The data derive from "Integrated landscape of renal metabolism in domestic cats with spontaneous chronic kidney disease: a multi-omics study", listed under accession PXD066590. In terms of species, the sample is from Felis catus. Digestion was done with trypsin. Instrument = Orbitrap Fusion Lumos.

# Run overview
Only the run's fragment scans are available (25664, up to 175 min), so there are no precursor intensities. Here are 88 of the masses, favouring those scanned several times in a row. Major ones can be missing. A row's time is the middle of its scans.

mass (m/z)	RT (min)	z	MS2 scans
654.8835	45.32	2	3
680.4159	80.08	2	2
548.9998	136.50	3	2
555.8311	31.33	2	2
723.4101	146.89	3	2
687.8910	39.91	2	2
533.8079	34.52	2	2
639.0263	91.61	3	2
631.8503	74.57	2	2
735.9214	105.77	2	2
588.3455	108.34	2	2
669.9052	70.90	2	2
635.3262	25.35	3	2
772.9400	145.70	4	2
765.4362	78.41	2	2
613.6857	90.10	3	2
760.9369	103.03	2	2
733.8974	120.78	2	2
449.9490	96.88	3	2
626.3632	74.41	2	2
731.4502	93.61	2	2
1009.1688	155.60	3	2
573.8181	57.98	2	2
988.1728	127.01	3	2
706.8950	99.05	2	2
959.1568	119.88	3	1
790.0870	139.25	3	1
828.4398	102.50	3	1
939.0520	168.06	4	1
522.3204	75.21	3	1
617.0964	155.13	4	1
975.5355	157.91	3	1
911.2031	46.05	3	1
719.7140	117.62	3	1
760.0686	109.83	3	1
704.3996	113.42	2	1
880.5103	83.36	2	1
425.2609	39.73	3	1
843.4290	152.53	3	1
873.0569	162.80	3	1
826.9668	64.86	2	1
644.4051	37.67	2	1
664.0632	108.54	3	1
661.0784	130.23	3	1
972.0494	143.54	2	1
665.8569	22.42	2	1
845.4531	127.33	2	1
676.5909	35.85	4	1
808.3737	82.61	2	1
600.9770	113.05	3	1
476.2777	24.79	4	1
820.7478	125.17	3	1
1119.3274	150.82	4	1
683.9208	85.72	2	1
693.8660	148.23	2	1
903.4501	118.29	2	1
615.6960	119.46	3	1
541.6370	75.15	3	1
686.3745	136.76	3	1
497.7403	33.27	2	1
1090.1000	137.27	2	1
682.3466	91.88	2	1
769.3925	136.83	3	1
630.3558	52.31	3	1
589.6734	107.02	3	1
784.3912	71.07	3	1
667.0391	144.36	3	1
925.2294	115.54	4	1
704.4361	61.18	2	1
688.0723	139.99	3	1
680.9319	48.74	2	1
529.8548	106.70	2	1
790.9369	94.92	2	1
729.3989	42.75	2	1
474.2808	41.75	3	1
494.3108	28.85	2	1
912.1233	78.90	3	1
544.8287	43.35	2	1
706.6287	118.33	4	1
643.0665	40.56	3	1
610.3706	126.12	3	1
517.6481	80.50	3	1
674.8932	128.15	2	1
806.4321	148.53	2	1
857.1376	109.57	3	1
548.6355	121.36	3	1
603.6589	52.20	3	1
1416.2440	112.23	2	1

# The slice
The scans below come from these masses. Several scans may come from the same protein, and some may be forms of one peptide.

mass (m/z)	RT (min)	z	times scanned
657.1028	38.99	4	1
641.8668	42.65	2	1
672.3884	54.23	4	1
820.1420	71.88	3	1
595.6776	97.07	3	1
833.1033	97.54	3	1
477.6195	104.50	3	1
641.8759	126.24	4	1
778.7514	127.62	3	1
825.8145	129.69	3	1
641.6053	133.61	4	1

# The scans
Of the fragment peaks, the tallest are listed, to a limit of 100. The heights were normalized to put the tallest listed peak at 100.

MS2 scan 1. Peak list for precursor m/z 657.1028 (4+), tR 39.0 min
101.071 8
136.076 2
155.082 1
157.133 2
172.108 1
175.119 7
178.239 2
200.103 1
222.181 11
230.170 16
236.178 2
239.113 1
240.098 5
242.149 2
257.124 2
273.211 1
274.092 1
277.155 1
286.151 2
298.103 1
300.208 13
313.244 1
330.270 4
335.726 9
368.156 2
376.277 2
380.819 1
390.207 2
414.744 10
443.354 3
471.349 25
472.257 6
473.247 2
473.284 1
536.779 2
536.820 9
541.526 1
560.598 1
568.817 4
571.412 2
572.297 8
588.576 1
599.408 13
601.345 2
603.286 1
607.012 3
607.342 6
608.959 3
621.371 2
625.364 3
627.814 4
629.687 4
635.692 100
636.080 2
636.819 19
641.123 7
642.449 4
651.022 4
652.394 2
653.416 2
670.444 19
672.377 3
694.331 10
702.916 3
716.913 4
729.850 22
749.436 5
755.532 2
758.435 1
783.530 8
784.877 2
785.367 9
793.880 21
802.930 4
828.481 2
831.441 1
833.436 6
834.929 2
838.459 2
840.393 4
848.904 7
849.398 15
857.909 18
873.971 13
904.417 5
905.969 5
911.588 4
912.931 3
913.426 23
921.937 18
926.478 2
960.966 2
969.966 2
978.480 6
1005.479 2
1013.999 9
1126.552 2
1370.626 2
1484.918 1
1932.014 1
Assignments:
imm. Q: 101.071
internal QA-CO: 172.108
y1: 175.119
internal QA: 200.103
intact tag: 230.170
b2++: 236.178
internal IQ: 242.149
internal QQ: 257.124
y2-NH3: 286.151
b3++: 300.208
a1: 330.270
b4++: 335.726
y7++: 414.744
a2: 443.354
b2: 471.349
y8++: 472.257
y4: 473.284
y9++: 536.779
a3: 571.412
y10++: 572.297
b3: 599.408
y5: 601.345
y11-H2O++: 627.814
y11++: 636.819
a4: 642.449
b4-NH3: 653.416
b4: 670.444
y6: 672.377
y12++: 694.331
y13++: 729.850
a5: 755.532
b5: 783.530
y14-H2O++: 784.877
y14-NH3++: 785.367
y14++: 793.880
y7: 828.481
b13-NH3++: 833.436
y15-H2O++: 848.904
y15-NH3++: 849.398
y15++: 857.909
b6: 911.588
y16-H2O++: 912.931
y16-NH3++: 913.426
y16++: 921.937
y8-NH3: 926.478
y17-NH3++: 969.966
y17++: 978.480
y18-NH3++: 1005.479
y18++: 1013.999
y10-NH3: 1126.552
y12-NH3: 1370.626
Top hit: K(tmt)IQALQQQADEAEDRAQGLQR
ID confidence: 0.99
Other possibilities: none in contention

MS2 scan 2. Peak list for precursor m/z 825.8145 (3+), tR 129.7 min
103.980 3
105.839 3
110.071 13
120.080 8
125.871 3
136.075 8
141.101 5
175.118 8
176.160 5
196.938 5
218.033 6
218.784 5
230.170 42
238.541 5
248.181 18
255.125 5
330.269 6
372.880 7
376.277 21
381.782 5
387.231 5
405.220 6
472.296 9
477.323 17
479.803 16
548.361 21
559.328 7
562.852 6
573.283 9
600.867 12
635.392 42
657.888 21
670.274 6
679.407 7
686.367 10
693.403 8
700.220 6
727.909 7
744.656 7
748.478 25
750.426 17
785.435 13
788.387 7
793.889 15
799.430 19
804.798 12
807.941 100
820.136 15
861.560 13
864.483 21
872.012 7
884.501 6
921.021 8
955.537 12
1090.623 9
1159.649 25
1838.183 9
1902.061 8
Assignments:
intact tag: 230.170
y1: 376.277
b2: 472.296
y2: 477.323
b4++: 479.803
y3: 548.361
b6++: 600.867
y4: 635.392
b7++: 657.888
b8++: 693.403
y5: 748.478
b9++: 750.426
b10-NH3++: 799.430
b10++: 807.941
p-NH3+++: 820.136
y6: 861.560
b11++: 864.483
b12++: 921.021
b13-H2O++: 955.537
y8: 1090.623
Top hit: (tmt)-LEK(tmt)ELENANDLLSATK(tmt)
ID confidence: 0.99
Other possibilities: none in contention

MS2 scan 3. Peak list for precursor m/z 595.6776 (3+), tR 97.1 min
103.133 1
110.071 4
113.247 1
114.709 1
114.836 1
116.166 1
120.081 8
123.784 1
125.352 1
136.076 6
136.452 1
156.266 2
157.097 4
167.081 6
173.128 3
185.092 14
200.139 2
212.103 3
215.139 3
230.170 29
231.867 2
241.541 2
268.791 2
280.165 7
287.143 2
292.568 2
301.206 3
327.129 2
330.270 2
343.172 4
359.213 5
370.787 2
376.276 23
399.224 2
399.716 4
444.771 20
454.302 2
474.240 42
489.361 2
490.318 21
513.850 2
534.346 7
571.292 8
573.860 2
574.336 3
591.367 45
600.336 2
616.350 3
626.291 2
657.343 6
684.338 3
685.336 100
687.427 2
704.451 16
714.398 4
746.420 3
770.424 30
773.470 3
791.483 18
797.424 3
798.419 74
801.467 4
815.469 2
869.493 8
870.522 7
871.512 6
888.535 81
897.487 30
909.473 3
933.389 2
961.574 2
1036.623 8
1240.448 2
Assignments:
internal PS-CO: 157.097
internal PS-H2O: 167.081
internal PS: 185.092
internal PN: 212.103
internal IT: 215.139
intact tag: 230.170
internal DPN: 327.129
b1: 359.213
y1: 376.276
internal PSIT: 399.224
y6++: 444.771
b2: 474.240
y2: 490.318
b3: 571.292
y3-NH3: 574.336
y3: 591.367
a4: 657.343
b4: 685.336
y4-NH3: 687.427
y4: 704.451
a5: 770.424
y5-H2O: 773.470
y5: 791.483
b5: 798.419
a6: 869.493
y6-H2O: 870.522
y6-NH3: 871.512
y6: 888.535
b6: 897.487
Top hit: (tmt)-EDPNLVPSITNK(tmt)
ID confidence: 0.99
Other possibilities: none in contention

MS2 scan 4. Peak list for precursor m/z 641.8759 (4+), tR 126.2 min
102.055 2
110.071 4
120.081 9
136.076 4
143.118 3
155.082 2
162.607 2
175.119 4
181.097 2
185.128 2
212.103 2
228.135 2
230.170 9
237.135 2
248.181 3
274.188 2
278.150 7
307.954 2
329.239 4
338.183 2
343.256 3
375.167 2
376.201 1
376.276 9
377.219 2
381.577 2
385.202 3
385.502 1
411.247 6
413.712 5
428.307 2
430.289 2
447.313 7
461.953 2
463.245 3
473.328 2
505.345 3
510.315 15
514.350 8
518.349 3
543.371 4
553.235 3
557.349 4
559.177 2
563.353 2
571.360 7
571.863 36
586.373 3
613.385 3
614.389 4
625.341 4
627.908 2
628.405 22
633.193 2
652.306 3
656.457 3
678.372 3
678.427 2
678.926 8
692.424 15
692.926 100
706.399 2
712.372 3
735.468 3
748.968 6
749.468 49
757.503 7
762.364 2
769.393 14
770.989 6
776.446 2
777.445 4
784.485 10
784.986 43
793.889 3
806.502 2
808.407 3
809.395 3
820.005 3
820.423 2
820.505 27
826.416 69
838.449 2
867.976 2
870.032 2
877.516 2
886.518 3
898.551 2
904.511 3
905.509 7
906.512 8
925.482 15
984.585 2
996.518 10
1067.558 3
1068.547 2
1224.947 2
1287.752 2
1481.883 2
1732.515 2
Assignments:
imm. E: 102.055
imm. H: 110.071
y1: 175.119
internal LA: 185.128
internal AVG: 228.135
intact tag: 230.170
internal VH: 237.135
y2: 274.188
b1: 329.239
y7++: 385.202
y3: 411.247
y8++: 413.712
b2: 428.307
y9++: 463.245
b5-H2O++: 505.345
y4: 510.315
b5++: 514.350
b3: 557.349
b6-NH3++: 563.353
b6++: 571.863
internal LK(tmt)D: 586.373
y5: 625.341
b7++: 628.405
b8++: 692.926
y6: 712.372
b9++: 749.468
y7: 769.393
b10++: 784.986
y8-H2O: 808.407
y8-NH3: 809.395
b11++: 820.505
y8: 826.416
b12++: 870.032
b13++: 898.551
y9: 925.482
y10: 996.518
y11: 1067.558
Top hit: (tmt)-VVELK(tmt)DLELAAVGGSDVHVR
ID confidence: 0.99
Other possibilities: none in contention

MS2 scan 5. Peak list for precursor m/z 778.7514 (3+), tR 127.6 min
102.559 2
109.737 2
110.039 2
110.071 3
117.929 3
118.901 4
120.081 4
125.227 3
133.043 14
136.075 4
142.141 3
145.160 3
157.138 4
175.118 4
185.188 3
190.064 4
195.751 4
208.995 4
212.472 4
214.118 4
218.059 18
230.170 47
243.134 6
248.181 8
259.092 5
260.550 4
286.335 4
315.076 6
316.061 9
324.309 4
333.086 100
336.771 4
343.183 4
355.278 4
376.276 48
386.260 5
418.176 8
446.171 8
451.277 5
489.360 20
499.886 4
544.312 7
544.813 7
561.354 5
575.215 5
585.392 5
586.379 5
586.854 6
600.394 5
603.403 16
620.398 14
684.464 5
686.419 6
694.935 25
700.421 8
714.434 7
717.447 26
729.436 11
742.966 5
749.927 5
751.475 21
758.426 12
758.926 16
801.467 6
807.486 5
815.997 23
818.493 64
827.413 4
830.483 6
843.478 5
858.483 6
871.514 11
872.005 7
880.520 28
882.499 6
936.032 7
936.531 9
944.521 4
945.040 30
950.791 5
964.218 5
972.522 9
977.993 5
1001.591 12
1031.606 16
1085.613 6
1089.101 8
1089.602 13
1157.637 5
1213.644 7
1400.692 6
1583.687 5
Assignments:
a1: 133.043
a2: 190.064
internal NV: 214.118
b2: 218.059
intact tag: 230.170
internal LE: 243.134
internal EE: 259.092
b3-H2O: 315.076
b3: 333.086
y1: 376.276
a4: 418.176
b4: 446.171
y2: 489.360
b5: 575.215
y3-H2O: 585.392
y3-NH3: 586.379
internal ELK(tmt): 600.394
y3: 603.403
internal LK(tmt)NV: 684.464
y8-NH3++: 686.419
y8++: 694.935
y4-NH3: 700.421
internal ELK(tmt)N: 714.434
y4: 717.447
internal EELK(tmt): 729.436
y9-NH3++: 742.966
y9++: 751.475
y5-NH3: 801.467
y10-NH3++: 807.486
y10++: 815.997
y5: 818.493
y11-H2O++: 871.514
y11-NH3++: 872.005
y11++: 880.520
y12-H2O++: 936.032
y12-NH3++: 936.531
y12++: 945.040
y13++: 1001.591
y7: 1031.606
Top hit: C(cam)GDLEEELK(tmt)NVTNNLK(tmt)
ID confidence: 0.99
Other possibilities: none in contention

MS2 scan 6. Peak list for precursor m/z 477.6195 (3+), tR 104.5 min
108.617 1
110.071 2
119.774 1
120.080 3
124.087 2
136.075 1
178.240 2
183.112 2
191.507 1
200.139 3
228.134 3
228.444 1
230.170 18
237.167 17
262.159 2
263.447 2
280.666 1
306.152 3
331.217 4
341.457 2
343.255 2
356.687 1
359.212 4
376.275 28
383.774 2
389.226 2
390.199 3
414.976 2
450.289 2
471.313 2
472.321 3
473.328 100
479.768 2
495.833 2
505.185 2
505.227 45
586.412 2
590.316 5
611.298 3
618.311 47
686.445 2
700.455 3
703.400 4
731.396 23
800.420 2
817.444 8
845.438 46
Assignments:
internal IN-CO: 200.139
internal IN: 228.134
intact tag: 230.170
y2++: 237.167
y1: 376.275
b1: 390.199
y2: 473.328
b2: 505.227
y3: 586.412
a3: 590.316
b3: 618.311
y4: 700.455
a4: 703.400
b4: 731.396
a5: 817.444
b5: 845.438
Top hit: (tmt)-C(cam)DLINIPK(tmt)
ID confidence: 0.99
Other possibilities: none in contention

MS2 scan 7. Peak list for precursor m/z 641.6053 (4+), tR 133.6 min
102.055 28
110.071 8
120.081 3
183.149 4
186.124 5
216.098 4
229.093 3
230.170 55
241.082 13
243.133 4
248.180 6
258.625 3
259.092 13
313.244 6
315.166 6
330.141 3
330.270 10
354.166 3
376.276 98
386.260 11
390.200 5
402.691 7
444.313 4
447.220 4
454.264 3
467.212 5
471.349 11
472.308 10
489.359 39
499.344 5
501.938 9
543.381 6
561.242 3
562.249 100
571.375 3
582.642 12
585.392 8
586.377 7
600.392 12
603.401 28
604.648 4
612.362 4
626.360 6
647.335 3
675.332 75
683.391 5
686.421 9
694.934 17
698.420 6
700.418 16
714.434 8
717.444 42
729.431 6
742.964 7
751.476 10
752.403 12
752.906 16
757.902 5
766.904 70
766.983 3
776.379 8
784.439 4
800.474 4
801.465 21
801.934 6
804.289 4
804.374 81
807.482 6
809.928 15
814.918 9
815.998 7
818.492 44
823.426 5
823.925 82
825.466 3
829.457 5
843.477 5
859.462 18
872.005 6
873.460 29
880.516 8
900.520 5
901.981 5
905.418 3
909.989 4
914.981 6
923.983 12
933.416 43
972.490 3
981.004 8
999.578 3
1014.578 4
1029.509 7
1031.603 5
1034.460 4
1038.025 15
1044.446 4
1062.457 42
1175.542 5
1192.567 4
Against scan 5, this peptide measures about 229.16 Da heavier. Shared peaks include scan 5's y3, y4, y5, y7, y8++, y9++, y10++ and y11++. Shifted by that mass: scan 5's b2 to 447.220, b3 to 562.249, b4 to 675.332, b5 to 804.374.
Assignments:
imm. E: 102.055
internal TN: 216.098
internal NN: 229.093
intact tag: 230.170
internal EE-H2O: 241.082
internal LE: 243.133
internal EE: 259.092
internal NVT: 315.166
internal TNN: 330.141
y1: 376.276
b1: 390.200
internal K(tmt)N-CO: 444.313
b2: 447.220
y2-H2O: 471.349
internal K(tmt)N: 472.308
y2: 489.359
b3: 562.249
internal K(tmt)NV: 571.375
y3-H2O: 585.392
y3-NH3: 586.377
internal ELK(tmt): 600.392
y3: 603.401
a4: 647.335
b4: 675.332
y8-NH3++: 686.421
y8++: 694.934
y4-NH3: 700.418
internal ELK(tmt)N: 714.434
y4: 717.444
internal EELK(tmt): 729.431
y9-NH3++: 742.964
y9++: 751.476
b9-H2O++: 757.902
b9++: 766.904
a5: 776.379
y5-H2O: 800.474
y5-NH3: 801.465
b5: 804.374
y10-NH3++: 807.482
b10-H2O++: 814.918
y10++: 815.998
y5: 818.492
b10++: 823.925
y11-NH3++: 872.005
b11++: 873.460
y11++: 880.516
a6: 905.418
b12-H2O++: 914.981
b12++: 923.983
b6: 933.416
b13-NH3++: 972.490
b13++: 981.004
y7-NH3: 1014.578
b14-NH3++: 1029.509
y7: 1031.603
a7: 1034.460
b14++: 1038.025
b7-H2O: 1044.446
b7: 1062.457
b8: 1175.542
Top hit: (tmt)-C(cam)GDLEEELK(tmt)NVTNNLK(tmt)
ID confidence: 0.99
Other possibilities: none in contention

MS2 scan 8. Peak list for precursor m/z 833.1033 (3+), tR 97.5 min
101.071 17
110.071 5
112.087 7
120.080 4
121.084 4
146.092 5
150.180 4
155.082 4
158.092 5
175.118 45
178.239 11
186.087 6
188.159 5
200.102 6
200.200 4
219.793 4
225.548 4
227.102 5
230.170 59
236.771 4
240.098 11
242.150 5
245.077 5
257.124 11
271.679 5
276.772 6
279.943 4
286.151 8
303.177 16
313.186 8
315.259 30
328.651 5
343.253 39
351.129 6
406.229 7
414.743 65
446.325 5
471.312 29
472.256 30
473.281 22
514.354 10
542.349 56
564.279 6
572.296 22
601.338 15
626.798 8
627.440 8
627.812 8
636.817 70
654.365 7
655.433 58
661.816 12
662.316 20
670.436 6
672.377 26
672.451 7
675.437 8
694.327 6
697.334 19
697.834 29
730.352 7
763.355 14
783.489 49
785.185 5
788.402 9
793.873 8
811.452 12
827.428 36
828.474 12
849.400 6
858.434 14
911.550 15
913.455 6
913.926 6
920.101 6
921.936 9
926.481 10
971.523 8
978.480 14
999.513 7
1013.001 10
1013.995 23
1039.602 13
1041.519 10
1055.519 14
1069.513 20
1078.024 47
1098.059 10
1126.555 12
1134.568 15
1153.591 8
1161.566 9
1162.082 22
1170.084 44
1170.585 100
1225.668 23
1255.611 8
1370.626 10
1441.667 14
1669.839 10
Against scan 1, the neutral mass is about 128.09 Da lighter. Recurring here: that scan's y8++, y10++, y11++, y12++, y14++, y16++, y17++ and y18++. Moved by the same mass: that scan's b2 to 343.253 (b1 here), b3 to 471.312 (b2 here), b4 to 542.349 (b3 here), b5 to 655.433 (b4 here), b6 to 783.489 (b5 here).
Assignments:
imm. Q: 101.071
imm. R-NH3: 112.087
y1-NH3: 158.092
y1: 175.118
internal QG: 186.087
internal QA: 200.102
intact tag: 230.170
internal LQ: 242.150
internal DE: 245.077
internal QQ: 257.124
y2-NH3: 286.151
y2: 303.177
internal QAL: 313.186
a1: 315.259
b1: 343.253
y7-NH3++: 406.229
y7++: 414.743
b2: 471.312
y8++: 472.256
y4: 473.281
a3: 514.354
b3: 542.349
y10++: 572.296
y5: 601.338
a4: 627.440
y11-H2O++: 627.812
y11++: 636.817
b4: 655.433
y6: 672.377
y12++: 694.327
b5: 783.489
y14++: 793.873
y7-NH3: 811.452
p-NH3+++: 827.428
y7: 828.474
y15-NH3++: 849.400
b6: 911.550
b14++: 913.455
y16++: 921.936
y8-NH3: 926.481
y17++: 978.480
b16++: 1013.001
y18++: 1013.995
b7: 1039.602
b17++: 1041.519
y9-NH3: 1055.519
y19-NH3++: 1069.513
y19++: 1078.024
b18++: 1098.059
y10-NH3: 1126.555
b19-NH3++: 1153.591
b19++: 1162.082
b9: 1225.668
y11-NH3: 1255.611
y12-NH3: 1370.626
y13-NH3: 1441.667
Top hit: (tmt)-IQALQQQADEAEDRAQGLQR
ID confidence: 0.99
Other possibilities: none in contention

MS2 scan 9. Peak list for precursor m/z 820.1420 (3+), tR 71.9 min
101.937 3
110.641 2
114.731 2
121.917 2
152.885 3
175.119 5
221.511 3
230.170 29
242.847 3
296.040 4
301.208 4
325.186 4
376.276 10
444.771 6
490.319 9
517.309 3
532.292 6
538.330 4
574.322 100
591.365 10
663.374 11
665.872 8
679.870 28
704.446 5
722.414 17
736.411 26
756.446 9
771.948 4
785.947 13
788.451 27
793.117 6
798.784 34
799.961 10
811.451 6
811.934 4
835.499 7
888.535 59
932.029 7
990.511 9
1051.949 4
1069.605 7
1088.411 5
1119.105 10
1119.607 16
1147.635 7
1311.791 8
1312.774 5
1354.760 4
Against scan 3, this peptide measures about 673.39 Da heavier. The peaks in common include that scan's y1, y2, y3, y4, y6 and y6++. Moved by the same mass: that scan's b2 to 1147.635 (b7 here).
Assignments:
intact tag: 230.170
b1: 301.208
internal PNL: 325.186
y1: 376.276
y6++: 444.771
y2: 490.319
b7++: 574.322
y3: 591.365
b9++: 679.870
y4: 704.446
b10++: 736.411
b11++: 785.947
y6: 888.535
b7: 1147.635
y10: 1311.791
Top hit: (tmt)-ASGTK(tmt)EDPNLVPSITNK(tmt)
ID confidence: 0.99
Other possibilities: none in contention

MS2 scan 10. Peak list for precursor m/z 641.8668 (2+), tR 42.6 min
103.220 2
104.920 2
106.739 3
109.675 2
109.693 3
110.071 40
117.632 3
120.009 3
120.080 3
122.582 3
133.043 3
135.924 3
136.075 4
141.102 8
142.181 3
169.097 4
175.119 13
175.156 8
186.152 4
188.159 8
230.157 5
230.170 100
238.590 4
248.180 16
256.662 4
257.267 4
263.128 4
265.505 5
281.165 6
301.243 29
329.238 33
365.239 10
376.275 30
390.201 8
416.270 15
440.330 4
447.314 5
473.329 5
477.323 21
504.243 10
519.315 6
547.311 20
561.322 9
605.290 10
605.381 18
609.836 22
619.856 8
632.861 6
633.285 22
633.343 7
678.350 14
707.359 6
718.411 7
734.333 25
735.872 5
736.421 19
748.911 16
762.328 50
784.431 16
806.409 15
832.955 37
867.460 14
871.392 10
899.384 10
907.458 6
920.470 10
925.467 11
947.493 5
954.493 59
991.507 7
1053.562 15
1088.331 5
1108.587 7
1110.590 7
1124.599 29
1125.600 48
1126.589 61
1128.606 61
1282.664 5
Assignments:
intact tag: 230.170
a1: 301.243
b1: 329.238
y1: 376.275
b2: 416.270
y2: 477.323
a3: 519.315
b3: 547.311
y3: 605.381
p-H2O++: 632.861
b4: 678.350
y4-H2O: 718.411
y4: 736.421
b5: 806.409
y5: 867.460
b6: 907.458
y6: 954.493
Top hit: (tmt)-VSMMQTK(tmt)
ID confidence: 0.99
Other possibilities: none in contention

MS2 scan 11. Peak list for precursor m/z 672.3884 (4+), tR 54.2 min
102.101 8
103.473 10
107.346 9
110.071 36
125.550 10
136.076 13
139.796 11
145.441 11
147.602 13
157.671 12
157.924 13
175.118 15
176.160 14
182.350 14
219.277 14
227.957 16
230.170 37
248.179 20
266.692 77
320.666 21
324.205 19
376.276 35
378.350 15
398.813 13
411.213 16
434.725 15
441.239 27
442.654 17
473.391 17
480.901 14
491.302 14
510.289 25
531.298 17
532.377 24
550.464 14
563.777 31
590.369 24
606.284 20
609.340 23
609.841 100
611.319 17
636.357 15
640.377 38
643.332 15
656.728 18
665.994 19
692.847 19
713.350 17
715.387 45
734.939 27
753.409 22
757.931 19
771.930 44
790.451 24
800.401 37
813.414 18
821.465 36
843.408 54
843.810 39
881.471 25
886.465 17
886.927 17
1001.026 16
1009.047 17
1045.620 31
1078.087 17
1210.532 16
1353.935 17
Assignments:
y1: 175.118
intact tag: 230.170
y2++: 266.692
y3++: 324.205
y2: 532.377
b8++: 609.841
b10++: 715.387
y11++: 734.939
b11++: 771.930
b12++: 821.465
y7: 1045.620
b17++: 1078.087
Top hit: (tmt)-AASGTK(tmt)EDPNLVPSITDK(tmt)R
ID confidence: 0.90
Other possibilities: none in contention

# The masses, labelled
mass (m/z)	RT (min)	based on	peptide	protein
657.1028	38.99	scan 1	K(tmt)IQALQQQADEAEDRAQGLQR	TPM4
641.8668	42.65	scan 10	(tmt)-VSMMQTK(tmt)	SERPIND1
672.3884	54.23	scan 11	(tmt)-AASGTK(tmt)EDPNLVPSITDK(tmt)R	COX5B (or a close relative)
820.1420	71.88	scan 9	(tmt)-ASGTK(tmt)EDPNLVPSITNK(tmt)	COX5B
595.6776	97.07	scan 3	(tmt)-EDPNLVPSITNK(tmt)	COX5B
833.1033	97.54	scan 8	(tmt)-IQALQQQADEAEDRAQGLQR	TPM4
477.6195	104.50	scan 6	(tmt)-C(cam)DLINIPK(tmt)	Coronin (A0ABI8A3Z4)
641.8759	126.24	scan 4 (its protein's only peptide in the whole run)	(tmt)-VVELK(tmt)DLELAAVGGSDVHVR	MECR (rests on one peptide)
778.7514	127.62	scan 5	C(cam)GDLEEELK(tmt)NVTNNLK(tmt)	TPM4
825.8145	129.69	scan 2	(tmt)-LEK(tmt)ELENANDLLSATK(tmt)	TPR
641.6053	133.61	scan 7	(tmt)-C(cam)GDLEEELK(tmt)NVTNNLK(tmt)	TPM4

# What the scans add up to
- Scans 1, 5, 7 and 8: 3 peptides of Tropomyosin 4 (TPM4, A0ABI7YWZ5). These scans cover residues 13-33 and 154-169 of its 248 residues.
- Scans 3, 9 and 11: 3 peptides of Cytochrome c oxidase subunit 5B, mitochondrial (COX5B, A0ABI7XDT4). These scans cover residues 69-87 of its 129 residues. 1 of the peptides could also come from a close relative.